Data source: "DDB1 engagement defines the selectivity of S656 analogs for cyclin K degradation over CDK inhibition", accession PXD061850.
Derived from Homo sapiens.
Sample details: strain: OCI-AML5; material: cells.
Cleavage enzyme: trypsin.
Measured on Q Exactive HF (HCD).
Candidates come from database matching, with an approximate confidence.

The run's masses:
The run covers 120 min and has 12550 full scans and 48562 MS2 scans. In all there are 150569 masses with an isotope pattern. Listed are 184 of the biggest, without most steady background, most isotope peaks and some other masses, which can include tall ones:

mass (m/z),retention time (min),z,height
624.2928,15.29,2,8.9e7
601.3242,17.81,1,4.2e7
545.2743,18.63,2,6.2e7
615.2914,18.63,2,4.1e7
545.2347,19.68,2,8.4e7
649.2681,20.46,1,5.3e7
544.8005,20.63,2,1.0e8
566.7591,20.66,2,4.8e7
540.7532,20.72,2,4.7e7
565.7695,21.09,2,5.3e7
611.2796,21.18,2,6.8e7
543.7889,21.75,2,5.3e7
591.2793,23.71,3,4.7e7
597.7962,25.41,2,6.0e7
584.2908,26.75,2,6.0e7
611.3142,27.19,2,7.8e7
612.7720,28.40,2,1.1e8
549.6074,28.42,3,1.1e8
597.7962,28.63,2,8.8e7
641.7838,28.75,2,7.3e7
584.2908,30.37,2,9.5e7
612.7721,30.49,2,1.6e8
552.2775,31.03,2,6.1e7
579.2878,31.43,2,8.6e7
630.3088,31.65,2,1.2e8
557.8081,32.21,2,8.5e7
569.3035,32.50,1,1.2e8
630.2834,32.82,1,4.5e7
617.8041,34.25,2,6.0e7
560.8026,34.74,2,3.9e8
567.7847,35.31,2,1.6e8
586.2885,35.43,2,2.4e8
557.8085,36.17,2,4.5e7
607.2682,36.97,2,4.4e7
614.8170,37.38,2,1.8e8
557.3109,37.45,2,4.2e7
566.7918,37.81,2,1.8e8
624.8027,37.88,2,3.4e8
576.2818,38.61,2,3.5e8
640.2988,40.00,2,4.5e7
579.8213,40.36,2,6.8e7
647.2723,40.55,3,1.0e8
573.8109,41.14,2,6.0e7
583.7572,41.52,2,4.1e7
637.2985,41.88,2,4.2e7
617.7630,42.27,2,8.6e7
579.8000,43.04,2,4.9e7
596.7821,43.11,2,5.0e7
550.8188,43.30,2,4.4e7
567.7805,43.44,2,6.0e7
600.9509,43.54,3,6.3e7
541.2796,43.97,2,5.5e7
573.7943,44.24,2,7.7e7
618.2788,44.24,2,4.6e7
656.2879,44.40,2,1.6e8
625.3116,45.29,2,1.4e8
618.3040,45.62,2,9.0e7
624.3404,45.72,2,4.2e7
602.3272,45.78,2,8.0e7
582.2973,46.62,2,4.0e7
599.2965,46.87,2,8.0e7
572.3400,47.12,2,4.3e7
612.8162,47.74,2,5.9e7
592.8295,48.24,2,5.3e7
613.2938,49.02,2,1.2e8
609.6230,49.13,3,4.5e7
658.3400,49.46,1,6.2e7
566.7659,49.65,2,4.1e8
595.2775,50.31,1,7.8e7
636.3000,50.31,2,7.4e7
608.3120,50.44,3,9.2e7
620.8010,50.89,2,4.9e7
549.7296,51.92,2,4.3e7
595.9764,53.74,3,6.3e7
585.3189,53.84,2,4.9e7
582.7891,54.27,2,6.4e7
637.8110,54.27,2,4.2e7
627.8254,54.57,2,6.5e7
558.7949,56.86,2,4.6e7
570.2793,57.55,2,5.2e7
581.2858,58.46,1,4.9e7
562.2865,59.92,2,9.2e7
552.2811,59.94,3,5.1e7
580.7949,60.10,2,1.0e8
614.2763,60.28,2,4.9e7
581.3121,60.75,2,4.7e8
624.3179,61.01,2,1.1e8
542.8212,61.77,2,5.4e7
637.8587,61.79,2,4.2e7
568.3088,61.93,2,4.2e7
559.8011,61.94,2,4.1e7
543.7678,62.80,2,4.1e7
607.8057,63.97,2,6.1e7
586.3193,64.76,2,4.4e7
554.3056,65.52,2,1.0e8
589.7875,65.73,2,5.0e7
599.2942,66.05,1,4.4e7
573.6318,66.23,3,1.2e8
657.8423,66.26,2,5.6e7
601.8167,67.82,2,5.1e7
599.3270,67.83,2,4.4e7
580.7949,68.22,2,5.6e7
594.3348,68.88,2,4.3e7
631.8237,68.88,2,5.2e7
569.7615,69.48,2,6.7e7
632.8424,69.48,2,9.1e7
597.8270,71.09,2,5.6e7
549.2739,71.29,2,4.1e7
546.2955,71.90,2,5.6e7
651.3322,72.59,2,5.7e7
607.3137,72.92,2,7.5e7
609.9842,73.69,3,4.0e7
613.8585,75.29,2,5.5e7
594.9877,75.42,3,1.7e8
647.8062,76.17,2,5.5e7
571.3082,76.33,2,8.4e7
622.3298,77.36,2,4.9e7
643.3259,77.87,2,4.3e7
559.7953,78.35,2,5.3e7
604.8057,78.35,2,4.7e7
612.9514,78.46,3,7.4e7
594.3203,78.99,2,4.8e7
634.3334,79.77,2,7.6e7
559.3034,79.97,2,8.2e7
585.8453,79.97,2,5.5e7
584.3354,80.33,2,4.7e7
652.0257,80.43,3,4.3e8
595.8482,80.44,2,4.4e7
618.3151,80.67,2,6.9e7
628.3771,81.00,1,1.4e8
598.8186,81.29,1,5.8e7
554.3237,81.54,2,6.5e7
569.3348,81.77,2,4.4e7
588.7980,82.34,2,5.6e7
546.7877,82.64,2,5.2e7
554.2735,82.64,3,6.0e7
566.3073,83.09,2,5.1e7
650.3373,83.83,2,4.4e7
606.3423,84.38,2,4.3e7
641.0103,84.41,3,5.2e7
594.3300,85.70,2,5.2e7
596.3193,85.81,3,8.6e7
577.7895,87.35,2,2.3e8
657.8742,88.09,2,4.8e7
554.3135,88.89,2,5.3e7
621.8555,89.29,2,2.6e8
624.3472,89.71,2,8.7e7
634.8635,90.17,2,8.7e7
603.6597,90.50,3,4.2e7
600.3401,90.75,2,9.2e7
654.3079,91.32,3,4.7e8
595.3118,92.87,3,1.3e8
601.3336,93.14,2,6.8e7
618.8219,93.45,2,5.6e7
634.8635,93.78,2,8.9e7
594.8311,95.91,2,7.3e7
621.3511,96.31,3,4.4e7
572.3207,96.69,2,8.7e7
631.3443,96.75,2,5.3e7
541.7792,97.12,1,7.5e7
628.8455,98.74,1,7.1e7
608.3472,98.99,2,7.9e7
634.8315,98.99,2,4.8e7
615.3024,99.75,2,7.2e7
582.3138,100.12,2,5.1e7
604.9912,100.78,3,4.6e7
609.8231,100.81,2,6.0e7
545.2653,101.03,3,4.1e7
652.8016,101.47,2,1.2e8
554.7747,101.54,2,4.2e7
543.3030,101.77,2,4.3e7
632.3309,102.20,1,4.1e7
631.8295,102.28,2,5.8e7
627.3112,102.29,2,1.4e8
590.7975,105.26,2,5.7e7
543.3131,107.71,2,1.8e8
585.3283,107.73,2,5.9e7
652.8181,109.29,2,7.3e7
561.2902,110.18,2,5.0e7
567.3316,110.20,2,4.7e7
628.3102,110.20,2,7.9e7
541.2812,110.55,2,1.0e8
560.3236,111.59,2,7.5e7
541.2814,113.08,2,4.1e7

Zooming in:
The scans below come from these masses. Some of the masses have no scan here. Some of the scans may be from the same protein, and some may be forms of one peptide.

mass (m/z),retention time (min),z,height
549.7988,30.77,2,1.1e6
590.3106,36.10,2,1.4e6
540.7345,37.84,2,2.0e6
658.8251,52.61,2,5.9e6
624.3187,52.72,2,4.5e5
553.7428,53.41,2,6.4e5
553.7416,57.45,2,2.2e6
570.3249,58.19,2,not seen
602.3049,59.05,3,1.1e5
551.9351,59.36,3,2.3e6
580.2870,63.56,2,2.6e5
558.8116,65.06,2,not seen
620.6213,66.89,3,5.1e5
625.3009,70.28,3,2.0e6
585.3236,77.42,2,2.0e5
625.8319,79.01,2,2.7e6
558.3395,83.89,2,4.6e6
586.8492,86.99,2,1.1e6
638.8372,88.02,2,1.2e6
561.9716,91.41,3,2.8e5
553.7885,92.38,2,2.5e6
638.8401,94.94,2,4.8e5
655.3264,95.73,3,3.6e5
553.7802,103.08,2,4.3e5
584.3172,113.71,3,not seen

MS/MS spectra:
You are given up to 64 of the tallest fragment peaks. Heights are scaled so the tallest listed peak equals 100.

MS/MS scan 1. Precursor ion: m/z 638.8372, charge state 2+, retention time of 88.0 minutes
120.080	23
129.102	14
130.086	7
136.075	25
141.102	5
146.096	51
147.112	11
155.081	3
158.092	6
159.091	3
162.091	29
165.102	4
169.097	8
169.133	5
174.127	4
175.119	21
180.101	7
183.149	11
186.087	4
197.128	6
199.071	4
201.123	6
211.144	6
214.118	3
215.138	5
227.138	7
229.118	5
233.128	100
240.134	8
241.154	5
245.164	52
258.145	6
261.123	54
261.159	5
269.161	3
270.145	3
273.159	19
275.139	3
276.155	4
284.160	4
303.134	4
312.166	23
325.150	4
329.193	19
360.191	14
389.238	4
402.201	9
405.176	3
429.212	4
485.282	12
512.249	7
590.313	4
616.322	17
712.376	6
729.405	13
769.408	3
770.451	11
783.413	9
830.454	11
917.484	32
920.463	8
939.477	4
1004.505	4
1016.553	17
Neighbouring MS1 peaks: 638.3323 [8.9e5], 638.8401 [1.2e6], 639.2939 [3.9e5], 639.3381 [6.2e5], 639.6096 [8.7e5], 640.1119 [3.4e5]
Peak annotations: 136.075 = imm Y; 155.081 = internal-PG; 158.092 = y(1)-NH3; 169.133 = internal-VP-CO; 175.119 = y(1); 197.128 = internal-VP; 215.138 = internal-TL; 233.128 = a(2); 261.123 = b(2); 312.166 = y(3)-NH3; 329.193 = y(3); 360.191 = b(3); 429.212 = b(4)-H2O; 485.282 = y(5); 590.313 = y(11) 2+; 616.322 = y(6); 712.376 = y(7)-NH3; 729.405 = y(7); 830.454 = y(8); 917.484 = y(9); 1016.553 = y(10)
Best hit: [+26.0157]-AYVSTLMGVPGR
Certainty: moderate
From: Eukaryotic translation initiation factor 3 subunit F (EIF3F, O00303), if the peptide is right

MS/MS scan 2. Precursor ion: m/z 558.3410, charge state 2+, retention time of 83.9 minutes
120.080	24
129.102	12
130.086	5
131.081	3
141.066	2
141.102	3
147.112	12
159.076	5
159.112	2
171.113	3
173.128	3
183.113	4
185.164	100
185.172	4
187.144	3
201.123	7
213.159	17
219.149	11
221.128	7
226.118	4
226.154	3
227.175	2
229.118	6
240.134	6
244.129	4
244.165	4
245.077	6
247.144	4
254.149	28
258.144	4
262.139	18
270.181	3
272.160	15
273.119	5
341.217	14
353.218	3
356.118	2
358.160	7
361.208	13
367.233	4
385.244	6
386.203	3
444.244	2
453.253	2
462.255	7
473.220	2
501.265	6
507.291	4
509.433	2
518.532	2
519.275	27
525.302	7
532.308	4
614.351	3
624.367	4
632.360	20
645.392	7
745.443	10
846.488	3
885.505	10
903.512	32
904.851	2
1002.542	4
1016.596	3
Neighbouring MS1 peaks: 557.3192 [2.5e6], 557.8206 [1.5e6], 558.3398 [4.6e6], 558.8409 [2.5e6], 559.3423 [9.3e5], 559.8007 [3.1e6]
Peak annotations: 129.102 = y(1)-H2O; 130.086 = y(1)-NH3; 131.081 = internal-GT-CO; 141.066 = internal-GT-H2O; 147.112 = y(1); 159.076 = internal-GT; 171.113 = internal-IG; 173.128 = internal-TV-CO; 183.113 = internal-TV-H2O; 185.164 = a(2); 201.123 = internal-TV; 213.159 = b(2); 227.175 = internal-LL; 240.134 = internal-GTV-H2O; 244.129 = y(2)-H2O; 254.149 = internal-IGT-H2O; 258.144 = internal-GTV; 262.139 = y(2); 270.181 = b(3); 272.160 = internal-IGT; 353.218 = b(4)-H2O; 361.208 = y(3); 385.244 = internal-IGTL; 444.244 = y(4)-H2O; 462.255 = y(4); 501.265 = y(5)-H2O; 519.275 = y(5); 614.351 = y(6)-H2O; 632.360 = y(6); 745.443 = y(7); 846.488 = y(8); 885.505 = y(9)-H2O; 903.512 = y(9); 1016.596 = y(10)
Best hit: VIGTLLGTVDK
Certainty: high
From: Eukaryotic translation initiation factor 3 subunit F (EIF3F, O00303)

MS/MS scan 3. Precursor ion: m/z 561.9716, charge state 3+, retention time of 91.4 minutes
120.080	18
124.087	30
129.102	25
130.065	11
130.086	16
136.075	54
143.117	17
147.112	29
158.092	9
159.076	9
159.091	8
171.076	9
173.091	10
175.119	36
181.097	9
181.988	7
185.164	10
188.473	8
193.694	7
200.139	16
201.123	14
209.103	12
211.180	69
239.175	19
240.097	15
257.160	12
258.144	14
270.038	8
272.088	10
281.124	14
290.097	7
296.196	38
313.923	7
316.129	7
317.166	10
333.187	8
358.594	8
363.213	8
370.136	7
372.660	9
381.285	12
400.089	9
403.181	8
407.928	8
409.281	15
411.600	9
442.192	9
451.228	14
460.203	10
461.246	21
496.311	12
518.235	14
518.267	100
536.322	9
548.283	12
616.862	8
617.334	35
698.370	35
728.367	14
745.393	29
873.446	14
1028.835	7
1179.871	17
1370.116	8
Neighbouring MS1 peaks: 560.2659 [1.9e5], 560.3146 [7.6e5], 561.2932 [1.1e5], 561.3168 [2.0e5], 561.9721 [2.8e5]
Peak annotations: 158.092 = y(1)-NH3; 159.076 = internal-AS; 175.119 = y(1); 201.123 = internal-LS; 211.180 = a(2); 239.175 = b(2); 258.144 = internal-GLS; 272.088 = internal-SSD-H2O; 290.097 = internal-SSD; 296.196 = b(3); 333.187 = y(3); 381.285 = a(4); 403.181 = internal-LSSD; 409.281 = b(4); 461.246 = y(5); 496.311 = b(5); 518.267 = y(6); 617.334 = y(7); 698.370 = b(7); 728.367 = y(8)-NH3; 745.393 = y(8); 873.446 = y(9)
Best hit: [+26.0157]-VIGLSSDLQQVGGASAR
Certainty: high
From: Eukaryotic translation initiation factor 3 subunit F (EIF3F, O00303)

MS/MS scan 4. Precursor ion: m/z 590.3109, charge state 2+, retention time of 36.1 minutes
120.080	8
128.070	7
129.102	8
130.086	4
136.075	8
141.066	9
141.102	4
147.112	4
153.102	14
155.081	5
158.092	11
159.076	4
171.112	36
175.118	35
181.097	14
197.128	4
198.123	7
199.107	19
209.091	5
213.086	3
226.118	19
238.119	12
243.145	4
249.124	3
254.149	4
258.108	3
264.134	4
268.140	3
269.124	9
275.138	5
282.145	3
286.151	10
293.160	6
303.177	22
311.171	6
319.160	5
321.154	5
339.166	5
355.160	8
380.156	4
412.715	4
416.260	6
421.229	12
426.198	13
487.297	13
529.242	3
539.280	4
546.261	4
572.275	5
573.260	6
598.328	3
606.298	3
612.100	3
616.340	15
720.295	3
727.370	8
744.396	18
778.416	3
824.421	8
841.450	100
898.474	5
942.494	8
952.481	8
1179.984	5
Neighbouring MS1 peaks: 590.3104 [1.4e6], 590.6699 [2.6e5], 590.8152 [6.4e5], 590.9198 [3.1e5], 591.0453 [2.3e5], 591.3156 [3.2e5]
Peak annotations: 141.066 = b(2); 155.081 = internal-GP; 158.092 = y(1)-NH3; 171.112 = internal-PT-CO; 175.118 = y(1); 181.097 = internal-PT-H2O; 198.123 = internal-PQ-CO; 199.107 = internal-PT; 226.118 = internal-PQ; 238.119 = b(3); 258.108 = internal-QE; 286.151 = y(2)-NH3; 303.177 = y(2); 311.171 = a(4); 321.154 = b(4)-H2O; 339.166 = b(4); 355.160 = internal-PQE; 412.715 = y(7)-NH3 2+; 416.260 = y(3); 421.229 = y(7) 2+; 426.198 = internal-PQEA; 487.297 = y(4); 539.280 = internal-PQEAI; 546.261 = b(6)-H2O; 598.328 = y(5)-H2O; 616.340 = y(5); 727.370 = y(6)-NH3; 744.396 = y(6); 824.421 = y(7)-NH3; 841.450 = y(7); 942.494 = y(8)
Best hit: [+26.0157]-GGPTPQEAIQR
Certainty: high
From: Charged multivesicular body protein 4b (CHMP4B, Q9H444)

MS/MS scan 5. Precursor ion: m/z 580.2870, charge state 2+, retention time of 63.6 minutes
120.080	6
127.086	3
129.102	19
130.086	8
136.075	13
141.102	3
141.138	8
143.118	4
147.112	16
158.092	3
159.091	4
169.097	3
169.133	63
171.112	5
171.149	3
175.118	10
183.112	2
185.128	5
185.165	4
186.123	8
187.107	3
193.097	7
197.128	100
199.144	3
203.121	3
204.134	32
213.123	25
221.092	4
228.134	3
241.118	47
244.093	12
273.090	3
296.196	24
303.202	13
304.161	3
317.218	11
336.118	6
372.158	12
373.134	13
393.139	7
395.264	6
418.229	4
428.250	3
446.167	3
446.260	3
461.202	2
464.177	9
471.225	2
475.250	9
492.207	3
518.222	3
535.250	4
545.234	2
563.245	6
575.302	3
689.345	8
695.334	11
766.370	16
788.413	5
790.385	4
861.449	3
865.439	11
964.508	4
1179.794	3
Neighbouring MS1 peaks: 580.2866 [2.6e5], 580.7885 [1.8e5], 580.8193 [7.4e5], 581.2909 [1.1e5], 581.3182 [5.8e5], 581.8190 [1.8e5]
Peak annotations: 129.102 = y(1)-H2O; 130.086 = y(1)-NH3; 147.112 = y(1); 186.123 = y(2)-H2O; 187.107 = y(2)-NH3; 204.134 = y(2); 213.123 = a(2); 241.118 = b(2); 317.218 = y(3); 372.158 = b(3); 373.134 = internal-NEE; 428.250 = y(4)-H2O; 446.260 = y(4); 471.225 = b(4); 575.302 = y(5); 689.345 = y(6); 788.413 = y(7)
Best hit: [+26.0157]-VDMVNEEIGK
Certainty: high
From: Elongation factor-like GTPase 1 (EFL1, Q7Z2Z2)

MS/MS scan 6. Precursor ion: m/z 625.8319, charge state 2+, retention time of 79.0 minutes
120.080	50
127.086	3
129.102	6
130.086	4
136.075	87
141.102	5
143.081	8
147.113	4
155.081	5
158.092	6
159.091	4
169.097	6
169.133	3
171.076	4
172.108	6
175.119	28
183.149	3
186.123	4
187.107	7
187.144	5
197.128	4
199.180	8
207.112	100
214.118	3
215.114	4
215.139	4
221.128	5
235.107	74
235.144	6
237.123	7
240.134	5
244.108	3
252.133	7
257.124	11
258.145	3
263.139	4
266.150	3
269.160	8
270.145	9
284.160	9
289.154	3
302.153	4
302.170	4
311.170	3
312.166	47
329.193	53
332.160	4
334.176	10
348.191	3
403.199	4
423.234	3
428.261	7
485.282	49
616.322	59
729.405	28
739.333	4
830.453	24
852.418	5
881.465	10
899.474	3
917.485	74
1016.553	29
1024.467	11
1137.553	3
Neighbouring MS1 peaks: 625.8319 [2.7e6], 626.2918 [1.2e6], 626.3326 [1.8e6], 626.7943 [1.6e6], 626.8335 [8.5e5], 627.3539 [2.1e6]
Peak annotations: 127.086 = internal-PG-CO; 136.075 = imm Y; 155.081 = internal-PG; 158.092 = y(1)-NH3; 169.097 = internal-VS-H2O; 169.133 = internal-VP-CO; 175.119 = y(1); 187.107 = internal-VS; 187.144 = internal-TL-CO; 197.128 = internal-VP; 207.112 = a(2); 215.114 = y(2)-NH3; 215.139 = internal-TL; 235.107 = b(2); 235.144 = internal-YV-CO; 263.139 = internal-YV; 284.160 = internal-STL-H2O; 302.153 = internal-LMG; 302.170 = internal-STL; 311.170 = internal-GVPG; 312.166 = y(3)-NH3; 329.193 = y(3); 334.176 = b(3); 403.199 = b(4)-H2O; 428.261 = y(4); 485.282 = y(5); 616.322 = y(6); 729.405 = y(7); 830.453 = y(8); 899.474 = y(9)-H2O; 917.485 = y(9); 1016.553 = y(10)
Best hit: AYVSTLMGVPGR
Certainty: very high
From: Eukaryotic translation initiation factor 3 subunit F (EIF3F, O00303)

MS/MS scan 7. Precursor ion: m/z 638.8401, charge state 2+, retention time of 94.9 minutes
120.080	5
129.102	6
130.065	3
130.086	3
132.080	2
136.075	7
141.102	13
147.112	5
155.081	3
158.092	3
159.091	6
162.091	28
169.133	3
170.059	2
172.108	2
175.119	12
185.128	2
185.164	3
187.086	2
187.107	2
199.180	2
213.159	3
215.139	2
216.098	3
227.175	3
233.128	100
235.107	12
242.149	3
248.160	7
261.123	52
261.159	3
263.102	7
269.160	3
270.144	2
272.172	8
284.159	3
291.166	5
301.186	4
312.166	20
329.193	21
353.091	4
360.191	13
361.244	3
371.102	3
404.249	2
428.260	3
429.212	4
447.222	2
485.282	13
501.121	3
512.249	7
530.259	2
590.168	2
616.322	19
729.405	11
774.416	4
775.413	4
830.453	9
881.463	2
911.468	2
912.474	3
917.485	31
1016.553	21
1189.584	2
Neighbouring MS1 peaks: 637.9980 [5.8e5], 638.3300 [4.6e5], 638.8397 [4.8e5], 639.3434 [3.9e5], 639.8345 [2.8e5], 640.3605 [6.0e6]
Compared with scan 6, this peptide measures about 26.02 Da heavier. The peaks in common include that scan's y(3), y(4), y(5), y(6), y(7), y(8), y(9) and y(10). Moved by the same mass: that scan's b(2) to 261.123, b(3) to 360.191.
Peak annotations: 136.075 = imm Y; 155.081 = internal-PG; 158.092 = y(1)-NH3; 175.119 = y(1); 187.107 = internal-VS; 215.139 = internal-TL; 233.128 = a(2); 261.123 = b(2); 312.166 = y(3)-NH3; 329.193 = y(3); 360.191 = b(3); 428.260 = y(4); 429.212 = b(4)-H2O; 447.222 = b(4); 485.282 = y(5); 530.259 = b(5)-H2O; 616.322 = y(6); 729.405 = y(7); 830.453 = y(8); 917.485 = y(9); 1016.553 = y(10)
Best hit: [+26.0157]-AYVSTLMGVPGR
Certainty: high
From: Eukaryotic translation initiation factor 3 subunit F (EIF3F, O00303)

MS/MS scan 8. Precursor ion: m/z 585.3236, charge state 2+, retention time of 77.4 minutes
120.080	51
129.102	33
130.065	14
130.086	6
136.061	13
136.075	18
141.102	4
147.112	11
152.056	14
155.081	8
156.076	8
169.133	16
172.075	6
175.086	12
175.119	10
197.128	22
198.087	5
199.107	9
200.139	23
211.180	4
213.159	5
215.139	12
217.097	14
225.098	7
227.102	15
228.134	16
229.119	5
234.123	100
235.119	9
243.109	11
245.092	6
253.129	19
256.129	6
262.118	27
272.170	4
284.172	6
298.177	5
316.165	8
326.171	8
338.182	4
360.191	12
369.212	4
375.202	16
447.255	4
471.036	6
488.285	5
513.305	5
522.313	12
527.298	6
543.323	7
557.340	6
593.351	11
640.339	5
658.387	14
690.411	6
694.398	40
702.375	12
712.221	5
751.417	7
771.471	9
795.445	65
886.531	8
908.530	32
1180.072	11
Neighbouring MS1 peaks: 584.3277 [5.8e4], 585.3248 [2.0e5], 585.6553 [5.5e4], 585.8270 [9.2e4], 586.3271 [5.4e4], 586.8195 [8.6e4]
Peak annotations: 120.080 = imm F; 156.076 = y(1); 197.128 = internal-LT-H2O; 215.139 = internal-LT; 234.123 = a(2); 235.119 = y(2)-H2O; 245.092 = b(2)-NH3; 253.129 = y(2); 262.118 = b(2); 375.202 = b(3); 522.313 = y(4); 593.351 = y(5); 694.398 = y(6); 795.445 = y(7); 908.530 = y(8)
Best hit: NFLTTAIRPH
Certainty: very high
From: Sterol-4-alpha-carboxylate 3-dehydrogenase, decarboxylating (NSDHL, Q15738)

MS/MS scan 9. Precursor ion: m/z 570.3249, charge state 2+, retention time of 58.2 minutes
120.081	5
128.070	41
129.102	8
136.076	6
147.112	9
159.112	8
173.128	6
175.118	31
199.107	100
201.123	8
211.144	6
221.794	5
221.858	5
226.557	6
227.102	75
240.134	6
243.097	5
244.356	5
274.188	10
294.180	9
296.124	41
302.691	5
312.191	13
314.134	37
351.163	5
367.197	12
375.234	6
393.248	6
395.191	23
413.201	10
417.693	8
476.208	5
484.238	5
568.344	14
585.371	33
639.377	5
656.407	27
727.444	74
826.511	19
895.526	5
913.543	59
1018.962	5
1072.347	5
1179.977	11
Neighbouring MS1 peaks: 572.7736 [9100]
Peak annotations: 173.128 = internal-TV-CO; 175.118 = y(1); 199.107 = a(2); 201.123 = internal-TV; 211.144 = internal-PI; 227.102 = b(2); 240.134 = internal-AAP; 274.188 = y(2); 294.180 = internal-PIT-H2O; 296.124 = b(3)-H2O; 312.191 = internal-PIT; 314.134 = b(3); 375.234 = y(3); 395.191 = b(4)-H2O; 413.201 = b(4); 484.238 = b(5); 568.344 = y(5)-NH3; 585.371 = y(5); 639.377 = y(6)-NH3; 656.407 = y(6); 727.444 = y(7); 826.511 = y(8); 895.526 = y(9)-H2O; 913.543 = y(9)
Best hit: [+26.0157]-AESVAAPITVR
Certainty: high
From: Ubiquitin carboxyl-terminal hydrolase 47 (USP47, Q96K76)

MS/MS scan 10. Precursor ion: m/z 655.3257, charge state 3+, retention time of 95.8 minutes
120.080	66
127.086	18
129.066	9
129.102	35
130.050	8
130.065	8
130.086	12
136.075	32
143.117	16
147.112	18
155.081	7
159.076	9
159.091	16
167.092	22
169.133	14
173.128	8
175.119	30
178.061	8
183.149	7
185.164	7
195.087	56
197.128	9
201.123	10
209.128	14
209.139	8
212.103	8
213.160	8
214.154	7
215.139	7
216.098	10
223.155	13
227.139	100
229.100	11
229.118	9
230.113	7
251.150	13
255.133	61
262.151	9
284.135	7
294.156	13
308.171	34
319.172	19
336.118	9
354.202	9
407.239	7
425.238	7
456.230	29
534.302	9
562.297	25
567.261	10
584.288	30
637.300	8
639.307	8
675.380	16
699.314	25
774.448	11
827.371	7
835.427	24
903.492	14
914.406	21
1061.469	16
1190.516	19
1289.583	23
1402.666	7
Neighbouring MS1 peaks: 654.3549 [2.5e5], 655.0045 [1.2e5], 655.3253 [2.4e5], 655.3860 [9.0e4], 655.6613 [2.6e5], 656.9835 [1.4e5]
Peak annotations: 120.080 = imm F; 167.092 = internal-GH-CO; 175.119 = y(1); 185.164 = internal-IV-CO; 195.087 = internal-GH; 201.123 = internal-VE-CO; 213.160 = internal-IV; 216.098 = internal-SQ; 223.155 = internal-HI-CO; 227.139 = a(2); 229.118 = internal-VE; 251.150 = internal-HI; 255.133 = b(2); 262.151 = y(2); 284.135 = y(5)-NH3 2+; 308.171 = internal-IGH; 319.172 = y(3); 407.239 = internal-GHIV; 425.238 = b(4); 456.230 = y(4); 534.302 = a(5); 562.297 = b(5); 567.261 = y(5)-NH3; 584.288 = y(5); 675.380 = b(6); 699.314 = y(6); 774.448 = b(7); 827.371 = y(7); 903.492 = b(8); 914.406 = y(8); 1061.469 = y(9); 1190.516 = y(10); 1289.583 = y(11); 1402.666 = y(12)
Best hit: [+26.0157]-DLIGHIVEFSQDQHGSR
Certainty: high
From: Pumilio homolog 2 (PUM2, Q8TB72)

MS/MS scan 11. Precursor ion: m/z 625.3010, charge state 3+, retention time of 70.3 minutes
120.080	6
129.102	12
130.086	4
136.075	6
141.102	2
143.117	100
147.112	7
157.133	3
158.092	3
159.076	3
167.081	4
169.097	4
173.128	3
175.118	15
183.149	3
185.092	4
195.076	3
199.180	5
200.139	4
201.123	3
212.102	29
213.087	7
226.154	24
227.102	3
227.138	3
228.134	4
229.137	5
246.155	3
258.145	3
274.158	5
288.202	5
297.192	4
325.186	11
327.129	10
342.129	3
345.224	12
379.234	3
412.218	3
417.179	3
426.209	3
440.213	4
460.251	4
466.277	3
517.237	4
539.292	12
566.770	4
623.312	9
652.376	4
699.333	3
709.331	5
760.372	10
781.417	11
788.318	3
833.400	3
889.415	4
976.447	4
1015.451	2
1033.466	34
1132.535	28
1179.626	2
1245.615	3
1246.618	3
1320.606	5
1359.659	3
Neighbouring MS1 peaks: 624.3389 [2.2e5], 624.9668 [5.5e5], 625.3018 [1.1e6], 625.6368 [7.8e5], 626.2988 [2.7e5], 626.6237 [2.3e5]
Peak annotations: 129.102 = y(1)-H2O; 130.086 = y(1)-NH3; 147.112 = y(1); 258.145 = y(2)-NH3; 426.209 = b(4); 539.292 = b(5); 652.376 = b(6); 760.372 = y(13) 2+; 781.417 = b(7); 833.400 = y(7)
Best hit: [+26.0157]-RGDALIEMESEQDVQK
Certainty: very low
From: G-rich sequence factor 1 (GRSF1, Q12849), if the peptide is right

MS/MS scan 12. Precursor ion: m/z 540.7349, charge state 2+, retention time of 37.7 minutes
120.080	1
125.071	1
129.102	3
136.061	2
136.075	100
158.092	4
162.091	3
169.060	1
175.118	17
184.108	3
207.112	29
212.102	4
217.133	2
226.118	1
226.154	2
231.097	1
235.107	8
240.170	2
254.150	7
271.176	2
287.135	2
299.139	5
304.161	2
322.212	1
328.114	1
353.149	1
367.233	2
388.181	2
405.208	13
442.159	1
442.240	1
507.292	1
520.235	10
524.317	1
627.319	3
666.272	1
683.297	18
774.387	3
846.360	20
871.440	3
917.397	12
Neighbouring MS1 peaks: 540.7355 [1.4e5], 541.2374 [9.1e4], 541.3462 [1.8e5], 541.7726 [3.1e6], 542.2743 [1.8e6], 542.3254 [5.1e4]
Peak annotations: 136.075 = imm Y; 158.092 = y(1)-NH3; 175.118 = y(1); 207.112 = a(2); 231.097 = internal-TE; 235.107 = b(2); 287.135 = y(2)-NH3; 304.161 = y(2); 388.181 = y(3)-NH3; 405.208 = y(3); 442.159 = internal-YYD; 520.235 = y(4); 666.272 = y(5)-NH3; 683.297 = y(5); 846.360 = y(6); 917.397 = y(7)
Best hit: YAYYDTER
Certainty: very high
From: Eukaryotic translation initiation factor 3 subunit F (EIF3F, O00303)

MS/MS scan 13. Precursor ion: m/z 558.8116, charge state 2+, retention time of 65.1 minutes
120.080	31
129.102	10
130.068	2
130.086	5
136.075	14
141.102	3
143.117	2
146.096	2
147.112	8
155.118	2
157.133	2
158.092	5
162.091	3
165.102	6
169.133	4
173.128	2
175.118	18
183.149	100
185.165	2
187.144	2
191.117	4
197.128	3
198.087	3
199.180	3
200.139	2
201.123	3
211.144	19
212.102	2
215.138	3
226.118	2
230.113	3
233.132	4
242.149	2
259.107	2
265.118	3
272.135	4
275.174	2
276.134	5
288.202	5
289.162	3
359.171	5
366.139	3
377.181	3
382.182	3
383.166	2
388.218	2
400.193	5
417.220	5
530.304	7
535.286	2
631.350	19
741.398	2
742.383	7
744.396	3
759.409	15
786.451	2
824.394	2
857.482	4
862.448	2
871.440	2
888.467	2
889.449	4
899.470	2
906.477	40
Peak annotations: 120.080 = imm F; 158.092 = y(1)-NH3; 175.118 = y(1); 183.149 = a(2); 187.144 = internal-TI-CO; 197.128 = internal-TI-H2O; 211.144 = b(2); 212.102 = internal-QT-H2O; 215.138 = internal-TI; 230.113 = internal-QT; 242.149 = internal-IQ; 272.135 = y(2)-NH3; 276.134 = internal-FQ; 289.162 = y(2); 359.171 = internal-FQT-H2O; 377.181 = internal-FQT; 400.193 = y(3)-NH3; 417.220 = y(3); 530.304 = y(4); 631.350 = y(5); 741.398 = y(6)-H2O; 742.383 = y(6)-NH3; 759.409 = y(6); 888.467 = y(7)-H2O; 889.449 = y(7)-NH3; 906.477 = y(7)
Best hit: [+26.0157]-AIFQTIQNR
Certainty: moderate
From: Importin-7 (IPO7, O95373), if the peptide is right

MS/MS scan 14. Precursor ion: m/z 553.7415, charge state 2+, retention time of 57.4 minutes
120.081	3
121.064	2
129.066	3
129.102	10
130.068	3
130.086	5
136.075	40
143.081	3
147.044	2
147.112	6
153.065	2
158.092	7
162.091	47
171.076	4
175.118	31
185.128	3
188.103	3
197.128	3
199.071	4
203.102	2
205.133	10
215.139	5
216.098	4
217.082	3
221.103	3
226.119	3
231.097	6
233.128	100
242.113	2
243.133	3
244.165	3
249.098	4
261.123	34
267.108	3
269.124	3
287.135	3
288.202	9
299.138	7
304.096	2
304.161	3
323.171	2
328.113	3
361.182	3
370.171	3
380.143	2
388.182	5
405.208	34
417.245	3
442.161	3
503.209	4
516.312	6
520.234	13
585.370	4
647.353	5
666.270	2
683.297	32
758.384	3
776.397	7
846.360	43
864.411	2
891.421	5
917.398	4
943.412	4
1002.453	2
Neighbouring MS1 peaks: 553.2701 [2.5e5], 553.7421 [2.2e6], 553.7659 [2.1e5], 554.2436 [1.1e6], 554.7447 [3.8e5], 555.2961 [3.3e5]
Against scan 12, the neutral mass is about 26.01 Da heavier. The peaks in common include that scan's y(1), y(2), y(3), y(4), y(5), y(6) and y(7). Moved by the same mass: that scan's b(2) to 261.123.
Peak annotations: 136.075 = imm Y; 158.092 = y(1)-NH3; 162.091 = a(1); 175.118 = y(1); 199.071 = internal-DT-H2O; 203.102 = internal-TE-CO; 217.082 = internal-DT; 231.097 = internal-TE; 233.128 = a(2); 261.123 = b(2); 287.135 = y(2)-NH3; 304.161 = y(2); 380.143 = internal-YDT; 388.182 = y(3)-NH3; 405.208 = y(3); 442.161 = internal-YYD; 503.209 = y(4)-NH3; 520.234 = y(4); 666.270 = y(5)-NH3; 683.297 = y(5); 846.360 = y(6); 917.398 = y(7)
Best hit: [+26.0157]-YAYYDTER
Certainty: high
From: Eukaryotic translation initiation factor 3 subunit F (EIF3F, O00303)

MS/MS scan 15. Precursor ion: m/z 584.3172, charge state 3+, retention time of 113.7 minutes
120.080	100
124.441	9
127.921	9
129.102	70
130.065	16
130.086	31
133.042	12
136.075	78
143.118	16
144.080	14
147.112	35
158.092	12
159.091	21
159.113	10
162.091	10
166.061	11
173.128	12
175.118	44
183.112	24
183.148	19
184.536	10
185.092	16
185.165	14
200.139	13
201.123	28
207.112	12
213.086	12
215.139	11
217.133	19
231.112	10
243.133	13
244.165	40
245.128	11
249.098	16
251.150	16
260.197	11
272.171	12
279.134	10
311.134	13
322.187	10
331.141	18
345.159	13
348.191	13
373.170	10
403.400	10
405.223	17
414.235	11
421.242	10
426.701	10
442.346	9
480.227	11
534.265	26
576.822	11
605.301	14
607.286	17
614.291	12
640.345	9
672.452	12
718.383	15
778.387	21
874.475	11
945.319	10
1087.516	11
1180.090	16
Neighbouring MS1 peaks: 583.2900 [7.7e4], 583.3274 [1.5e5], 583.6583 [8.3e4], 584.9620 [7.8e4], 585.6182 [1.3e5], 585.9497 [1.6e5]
Peak annotations: 120.080 = imm F; 129.102 = y(1)-H2O; 130.086 = y(1)-NH3; 147.112 = y(1); 405.223 = b(3); 534.265 = b(4); 605.301 = y(5); 614.291 = b(5)-NH3; 718.383 = y(6); 778.387 = b(6); 874.475 = y(8)
Best hit: [+26.0157]-QHLEPFVGVLSSHFK
Certainty: high
From: Ubiquitin carboxyl-terminal hydrolase 47 (USP47, Q96K76)

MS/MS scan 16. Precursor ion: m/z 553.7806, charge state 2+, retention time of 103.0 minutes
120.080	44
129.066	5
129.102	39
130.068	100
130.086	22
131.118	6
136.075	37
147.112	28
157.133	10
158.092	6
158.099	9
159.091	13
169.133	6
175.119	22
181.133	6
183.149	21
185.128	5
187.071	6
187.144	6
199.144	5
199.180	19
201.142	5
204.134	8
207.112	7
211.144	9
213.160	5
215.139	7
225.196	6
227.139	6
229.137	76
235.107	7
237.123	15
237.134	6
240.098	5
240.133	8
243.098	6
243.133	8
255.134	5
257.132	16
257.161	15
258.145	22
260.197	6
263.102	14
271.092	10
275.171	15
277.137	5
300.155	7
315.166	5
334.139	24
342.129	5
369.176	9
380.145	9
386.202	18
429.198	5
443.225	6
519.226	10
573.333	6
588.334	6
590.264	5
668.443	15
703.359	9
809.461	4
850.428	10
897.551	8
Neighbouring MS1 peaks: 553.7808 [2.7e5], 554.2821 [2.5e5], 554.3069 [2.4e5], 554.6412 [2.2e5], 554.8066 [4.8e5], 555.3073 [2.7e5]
Peak annotations: 120.080 = imm F; 129.102 = y(1)-H2O; 130.086 = y(1)-NH3; 147.112 = y(1); 229.137 = a(2); 257.132 = b(2); 257.161 = y(2)-H2O; 258.145 = y(2)-NH3; 275.171 = y(2); 300.155 = internal-DAL; 334.139 = internal-FDA; 386.202 = y(3)-H2O; 429.198 = internal-DALE; 519.226 = b(4); 588.334 = y(5); 590.264 = b(5); 850.428 = y(7)
Best hit: [+26.0157]-VMFDALEQK
Certainty: high
From: Ubiquitin carboxyl-terminal hydrolase 47 (USP47, Q96K76)

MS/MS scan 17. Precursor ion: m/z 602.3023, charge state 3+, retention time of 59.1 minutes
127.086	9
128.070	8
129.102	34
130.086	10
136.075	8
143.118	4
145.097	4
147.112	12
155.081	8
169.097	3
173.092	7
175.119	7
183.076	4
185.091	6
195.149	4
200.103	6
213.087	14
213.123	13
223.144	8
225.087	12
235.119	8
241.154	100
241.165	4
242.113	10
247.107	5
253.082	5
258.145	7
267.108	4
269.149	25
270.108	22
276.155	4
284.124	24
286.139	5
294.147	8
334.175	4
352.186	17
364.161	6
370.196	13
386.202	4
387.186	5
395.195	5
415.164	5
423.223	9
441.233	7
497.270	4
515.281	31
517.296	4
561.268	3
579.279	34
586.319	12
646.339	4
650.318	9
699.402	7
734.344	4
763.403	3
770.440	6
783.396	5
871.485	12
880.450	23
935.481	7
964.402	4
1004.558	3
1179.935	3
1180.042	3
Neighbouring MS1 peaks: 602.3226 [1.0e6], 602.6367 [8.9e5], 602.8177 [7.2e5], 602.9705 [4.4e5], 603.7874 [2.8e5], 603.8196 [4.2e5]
Peak annotations: 127.086 = a(1); 129.102 = y(1)-H2O; 130.086 = y(1)-NH3; 147.112 = y(1); 155.081 = b(1); 242.113 = a(2); 253.082 = b(2)-NH3; 258.145 = y(2)-H2O; 270.108 = b(2); 276.155 = y(2); 386.202 = y(3)-H2O; 387.186 = y(3)-NH3; 517.296 = y(4); 646.339 = y(5); 783.396 = y(6); 880.450 = y(7)
Best hit: [+26.0157]-QDLPDAMKPHEIQEK
Certainty: high
From: ADP-ribosylation factor 6 (ARF6, P62330)

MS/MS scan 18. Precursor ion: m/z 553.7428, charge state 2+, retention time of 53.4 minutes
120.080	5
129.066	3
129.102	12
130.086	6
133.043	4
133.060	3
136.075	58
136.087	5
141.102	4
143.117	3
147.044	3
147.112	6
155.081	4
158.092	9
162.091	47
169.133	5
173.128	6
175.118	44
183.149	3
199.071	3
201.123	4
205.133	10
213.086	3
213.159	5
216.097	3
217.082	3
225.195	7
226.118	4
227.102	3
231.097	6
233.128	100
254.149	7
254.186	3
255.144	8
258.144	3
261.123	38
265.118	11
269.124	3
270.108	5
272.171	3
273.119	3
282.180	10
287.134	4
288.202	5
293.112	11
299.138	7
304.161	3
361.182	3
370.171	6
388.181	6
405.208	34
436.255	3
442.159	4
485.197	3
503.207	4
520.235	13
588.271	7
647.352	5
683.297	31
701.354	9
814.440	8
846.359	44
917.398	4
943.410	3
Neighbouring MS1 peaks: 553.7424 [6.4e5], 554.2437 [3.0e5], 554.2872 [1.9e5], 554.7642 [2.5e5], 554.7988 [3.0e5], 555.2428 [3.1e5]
The same precursor as scan 14, but 4 min earlier. Shared peaks include that scan's b(2), y(1), y(2), y(3), y(4), y(5), y(6) and y(7).
Peak annotations: 136.075 = imm Y; 158.092 = y(1)-NH3; 162.091 = a(1); 175.118 = y(1); 199.071 = internal-DT-H2O; 213.086 = internal-TE-H2O; 217.082 = internal-DT; 231.097 = internal-TE; 233.128 = a(2); 261.123 = b(2); 287.134 = y(2)-NH3; 304.161 = y(2); 388.181 = y(3)-NH3; 405.208 = y(3); 442.159 = internal-YYD; 503.207 = y(4)-NH3; 520.235 = y(4); 683.297 = y(5); 846.359 = y(6); 917.398 = y(7)
Best hit: [+26.0157]-YAYYDTER
Certainty: high
From: Eukaryotic translation initiation factor 3 subunit F (EIF3F, O00303)

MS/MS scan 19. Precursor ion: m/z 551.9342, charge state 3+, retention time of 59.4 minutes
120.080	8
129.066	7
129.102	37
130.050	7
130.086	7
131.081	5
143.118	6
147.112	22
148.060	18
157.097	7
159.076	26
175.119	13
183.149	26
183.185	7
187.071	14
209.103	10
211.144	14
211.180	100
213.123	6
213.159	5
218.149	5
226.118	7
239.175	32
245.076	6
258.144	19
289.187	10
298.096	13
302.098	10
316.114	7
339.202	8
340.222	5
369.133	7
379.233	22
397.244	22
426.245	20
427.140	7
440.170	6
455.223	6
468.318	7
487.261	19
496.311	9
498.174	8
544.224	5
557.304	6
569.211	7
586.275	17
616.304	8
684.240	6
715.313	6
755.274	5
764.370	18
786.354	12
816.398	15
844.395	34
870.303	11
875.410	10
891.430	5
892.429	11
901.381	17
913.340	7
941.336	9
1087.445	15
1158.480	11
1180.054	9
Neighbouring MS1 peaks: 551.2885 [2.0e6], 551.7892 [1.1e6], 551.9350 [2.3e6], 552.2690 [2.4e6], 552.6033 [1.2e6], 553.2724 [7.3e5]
Peak annotations: 129.066 = internal-AG; 129.102 = y(1)-H2O; 130.086 = y(1)-NH3; 131.081 = internal-TG-CO; 147.112 = y(1); 157.097 = internal-GV; 159.076 = internal-TG; 187.071 = internal-GE; 209.103 = internal-HA; 211.180 = a(2); 218.149 = y(2); 239.175 = b(2); 245.076 = internal-ED; 258.144 = internal-TGV; 289.187 = y(3); 298.096 = internal-C[+57.0215]H; 302.098 = internal-GED; 316.114 = internal-EDA; 340.222 = b(3); 369.133 = internal-C[+57.0215]HA; 379.233 = b(4)-H2O; 397.244 = b(4); 426.245 = y(4); 427.140 = internal-EC[+57.0215]H; 440.170 = internal-C[+57.0215]HAA; 468.318 = a(5); 496.311 = b(5); 498.174 = internal-AEC[+57.0215]H; 544.224 = y(10) 2+; 586.275 = y(5); 715.313 = y(6); 786.354 = y(7); 901.381 = y(8); 1087.445 = y(10); 1158.480 = y(11)
Best hit: [+26.0157]-VLTGVAGEDAEC[+57.0215]HAAK
Certainty: high
From: Importin-7 (IPO7, O95373)

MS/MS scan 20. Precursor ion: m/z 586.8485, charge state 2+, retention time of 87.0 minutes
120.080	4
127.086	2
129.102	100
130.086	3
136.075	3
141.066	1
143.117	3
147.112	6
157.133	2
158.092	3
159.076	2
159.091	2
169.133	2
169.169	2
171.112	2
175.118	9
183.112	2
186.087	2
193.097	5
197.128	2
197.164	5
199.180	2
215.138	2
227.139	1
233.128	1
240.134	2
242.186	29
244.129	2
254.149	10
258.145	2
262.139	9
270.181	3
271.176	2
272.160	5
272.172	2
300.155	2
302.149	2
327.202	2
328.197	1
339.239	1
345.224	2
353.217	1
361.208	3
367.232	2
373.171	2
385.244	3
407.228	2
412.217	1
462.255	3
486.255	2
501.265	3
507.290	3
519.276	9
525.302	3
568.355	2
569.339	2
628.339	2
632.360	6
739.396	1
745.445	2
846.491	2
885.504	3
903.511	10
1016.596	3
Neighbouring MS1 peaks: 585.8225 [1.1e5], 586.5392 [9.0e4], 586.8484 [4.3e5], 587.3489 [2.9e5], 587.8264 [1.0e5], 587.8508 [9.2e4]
Relative to scan 2, this peptide measures about 57.01 Da heavier. Recurring here: that scan's y(3), y(4), y(5), y(6), y(7), y(8), y(9) and y(10). Moved by the same mass: scan 2's b(2) to 270.181, b(3) to 327.202.
Peak annotations: 129.102 = a(1); 130.086 = y(1)-NH3; 141.066 = internal-GT-H2O; 143.117 = internal-IG-CO; 147.112 = y(1); 159.076 = internal-GT; 171.112 = internal-IG; 197.128 = internal-TL-H2O; 215.138 = internal-TL; 240.134 = internal-GTV-H2O; 242.186 = a(2); 244.129 = y(2)-H2O; 254.149 = internal-IGT-H2O; 258.145 = internal-GTV; 262.139 = y(2); 270.181 = b(2); 272.160 = internal-IGT; 327.202 = b(3); 361.208 = y(3); 373.171 = internal-GTVD; 385.244 = internal-IGTL; 462.255 = y(4); 501.265 = y(5)-H2O; 519.276 = y(5); 632.360 = y(6); 745.445 = y(7); 846.491 = y(8); 885.504 = y(9)-H2O; 903.511 = y(9); 1016.596 = y(10)
Best hit: [+57.0215]-VIGTLLGTVDK
Certainty: high
From: Eukaryotic translation initiation factor 3 subunit F (EIF3F, O00303)

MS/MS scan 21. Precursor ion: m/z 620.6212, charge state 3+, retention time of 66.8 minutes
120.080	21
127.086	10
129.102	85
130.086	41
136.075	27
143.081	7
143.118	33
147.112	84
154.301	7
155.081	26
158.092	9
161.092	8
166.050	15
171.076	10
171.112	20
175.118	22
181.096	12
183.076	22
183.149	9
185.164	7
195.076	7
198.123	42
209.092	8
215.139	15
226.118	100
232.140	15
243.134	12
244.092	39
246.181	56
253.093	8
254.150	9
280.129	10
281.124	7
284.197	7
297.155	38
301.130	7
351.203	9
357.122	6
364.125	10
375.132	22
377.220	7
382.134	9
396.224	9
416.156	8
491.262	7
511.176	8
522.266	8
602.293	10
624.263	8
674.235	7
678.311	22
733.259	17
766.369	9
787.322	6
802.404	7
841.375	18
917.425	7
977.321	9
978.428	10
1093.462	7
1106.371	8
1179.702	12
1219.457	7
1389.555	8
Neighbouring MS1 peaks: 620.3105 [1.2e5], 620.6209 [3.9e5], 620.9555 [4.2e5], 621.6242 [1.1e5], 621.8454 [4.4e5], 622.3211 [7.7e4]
Peak annotations: 129.102 = y(1)-H2O; 130.086 = y(1)-NH3; 136.075 = imm Y; 143.118 = internal-AV-CO; 147.112 = y(1); 171.112 = internal-AV; 198.123 = a(2); 209.092 = b(2)-NH3; 215.139 = internal-LE-CO; 226.118 = b(2); 243.134 = internal-LE; 246.181 = y(2); 253.093 = internal-DH; 280.129 = b(3)-NH3; 284.197 = internal-AVL; 297.155 = b(3); 301.130 = internal-HY; 364.125 = internal-EDH-H2O; 382.134 = internal-EDH; 396.224 = b(4); 416.156 = internal-DHY; 511.176 = internal-EEDH; 678.311 = y(6); 841.375 = y(7); 978.428 = y(8); 1093.462 = y(9)
Best hit: [+26.0157]-AQAVLEEDHYGMEDVK
Certainty: high
From: Lon protease homolog, mitochondrial (LONP1, P36776)

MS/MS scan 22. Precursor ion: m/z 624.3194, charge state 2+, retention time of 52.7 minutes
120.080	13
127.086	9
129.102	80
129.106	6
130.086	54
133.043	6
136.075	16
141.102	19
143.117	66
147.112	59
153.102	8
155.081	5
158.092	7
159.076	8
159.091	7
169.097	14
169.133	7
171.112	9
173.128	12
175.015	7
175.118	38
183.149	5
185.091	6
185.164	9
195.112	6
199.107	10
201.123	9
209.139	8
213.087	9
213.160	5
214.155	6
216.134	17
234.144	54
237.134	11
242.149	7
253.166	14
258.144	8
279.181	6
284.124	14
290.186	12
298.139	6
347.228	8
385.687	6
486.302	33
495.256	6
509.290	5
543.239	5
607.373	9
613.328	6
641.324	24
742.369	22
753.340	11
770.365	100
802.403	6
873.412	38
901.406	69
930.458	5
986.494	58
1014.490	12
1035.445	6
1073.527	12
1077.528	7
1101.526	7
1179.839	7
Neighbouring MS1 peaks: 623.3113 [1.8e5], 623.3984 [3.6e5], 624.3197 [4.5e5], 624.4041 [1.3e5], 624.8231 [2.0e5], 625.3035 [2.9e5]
Peak annotations: 129.102 = y(1)-H2O; 130.086 = y(1)-NH3; 147.112 = y(1); 216.134 = y(2)-H2O; 234.144 = y(2); 279.181 = b(2)-NH3; 347.228 = y(3); 385.687 = b(6) 2+; 495.256 = b(4)-NH3; 613.328 = a(5); 641.324 = b(5); 742.369 = a(6); 753.340 = b(6)-NH3; 770.365 = b(6); 873.412 = a(7); 901.406 = b(7); 986.494 = a(8); 1014.490 = b(8); 1073.527 = a(9); 1101.526 = b(9)
Best hit: [+26.0157]-LRDTEEMLSK
Certainty: moderate
From: Charged multivesicular body protein 4b (CHMP4B, Q9H444), if the peptide is right

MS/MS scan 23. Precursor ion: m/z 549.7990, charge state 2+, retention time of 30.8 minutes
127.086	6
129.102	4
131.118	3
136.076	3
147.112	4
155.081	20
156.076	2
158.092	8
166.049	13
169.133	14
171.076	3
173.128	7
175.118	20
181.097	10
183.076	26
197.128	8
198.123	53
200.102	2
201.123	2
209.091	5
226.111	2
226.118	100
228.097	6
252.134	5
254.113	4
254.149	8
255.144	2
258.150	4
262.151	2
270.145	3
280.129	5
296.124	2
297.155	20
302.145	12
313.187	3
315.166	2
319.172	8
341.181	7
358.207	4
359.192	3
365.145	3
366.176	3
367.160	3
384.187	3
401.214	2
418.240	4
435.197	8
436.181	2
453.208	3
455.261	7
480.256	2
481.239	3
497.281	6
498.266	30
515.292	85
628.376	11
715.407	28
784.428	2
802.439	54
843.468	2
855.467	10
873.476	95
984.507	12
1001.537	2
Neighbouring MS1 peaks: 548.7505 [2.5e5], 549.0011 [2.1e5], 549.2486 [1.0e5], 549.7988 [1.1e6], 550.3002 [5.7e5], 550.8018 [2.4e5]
Peak annotations: 158.092 = y(1)-NH3; 169.133 = internal-PV-CO; 173.128 = internal-SI-CO; 175.118 = y(1); 197.128 = internal-PV; 198.123 = a(2); 200.102 = internal-QA; 201.123 = internal-SI; 209.091 = b(2)-NH3; 226.118 = b(2); 254.149 = internal-PVG; 258.150 = y(5) 2+; 262.151 = y(2); 280.129 = b(3)-NH3; 297.155 = b(3); 302.145 = y(3)-NH3; 319.172 = y(3); 341.181 = internal-PVGS; 358.207 = y(7) 2+; 359.192 = internal-ASSI; 366.176 = b(4)-H2O; 367.160 = b(4)-NH3; 384.187 = b(4); 401.214 = y(4)-NH3; 418.240 = y(4); 453.208 = b(5)-H2O; 497.281 = y(5)-H2O; 498.266 = y(5)-NH3; 515.292 = y(5); 628.376 = y(6); 715.407 = y(7); 784.428 = y(8)-H2O; 802.439 = y(8); 855.467 = y(9)-H2O; 873.476 = y(9); 984.507 = y(10)-NH3; 1001.537 = y(10)
Best hit: [+26.0157]-AQASSIPVGSR
Certainty: high
From: Tubulin-folding cofactor B (TBCB, Q99426)

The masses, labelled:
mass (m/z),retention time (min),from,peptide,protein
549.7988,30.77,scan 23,[+26.0157]-AQASSIPVGSR,TBCB
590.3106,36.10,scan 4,[+26.0157]-GGPTPQEAIQR,CHMP4B
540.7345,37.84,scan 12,YAYYDTER,EIF3F
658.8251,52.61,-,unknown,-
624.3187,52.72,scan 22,[+26.0157]-LRDTEEMLSK (uncertain),"CHMP4B, if the peptide is right"
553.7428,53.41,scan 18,[+26.0157]-YAYYDTER,EIF3F
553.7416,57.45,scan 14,[+26.0157]-YAYYDTER,EIF3F
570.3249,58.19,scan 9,[+26.0157]-AESVAAPITVR,USP47
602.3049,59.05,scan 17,[+26.0157]-QDLPDAMKPHEIQEK,ARF6
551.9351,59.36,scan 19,[+26.0157]-VLTGVAGEDAEC[+57.0215]HAAK,IPO7
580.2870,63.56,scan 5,[+26.0157]-VDMVNEEIGK,EFL1
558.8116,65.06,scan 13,[+26.0157]-AIFQTIQNR (uncertain),"IPO7, if the peptide is right"
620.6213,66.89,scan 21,[+26.0157]-AQAVLEEDHYGMEDVK,LONP1
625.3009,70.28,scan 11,[+26.0157]-RGDALIEMESEQDVQK (only a guess),"GRSF1, if the peptide is right"
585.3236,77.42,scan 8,NFLTTAIRPH,NSDHL
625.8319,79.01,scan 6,AYVSTLMGVPGR,EIF3F
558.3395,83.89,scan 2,VIGTLLGTVDK,EIF3F
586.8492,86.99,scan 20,[+57.0215]-VIGTLLGTVDK,EIF3F
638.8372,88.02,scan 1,[+26.0157]-AYVSTLMGVPGR (uncertain),"EIF3F, if the peptide is right"
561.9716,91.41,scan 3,[+26.0157]-VIGLSSDLQQVGGASAR,EIF3F
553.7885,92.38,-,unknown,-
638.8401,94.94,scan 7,[+26.0157]-AYVSTLMGVPGR,EIF3F
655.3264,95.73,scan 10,[+26.0157]-DLIGHIVEFSQDQHGSR,PUM2
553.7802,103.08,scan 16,[+26.0157]-VMFDALEQK,USP47
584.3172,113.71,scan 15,[+26.0157]-QHLEPFVGVLSSHFK,USP47

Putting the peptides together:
- Scans 2, 3, 6, 7, 12, 14, 18 and 20: 4 peptides of Eukaryotic translation initiation factor 3 subunit F (EIF3F, O00303). These scans cover residues 116-126, 215-226, 239-246 and 262-278 of its 357 residues. Scan 1 may belong here too.
- Scans 9, 15 and 16: 3 peptides of Ubiquitin carboxyl-terminal hydrolase 47 (USP47, Q96K76). These scans cover residues 279-287, 725-735 and 1067-1081 of its 1375 residues.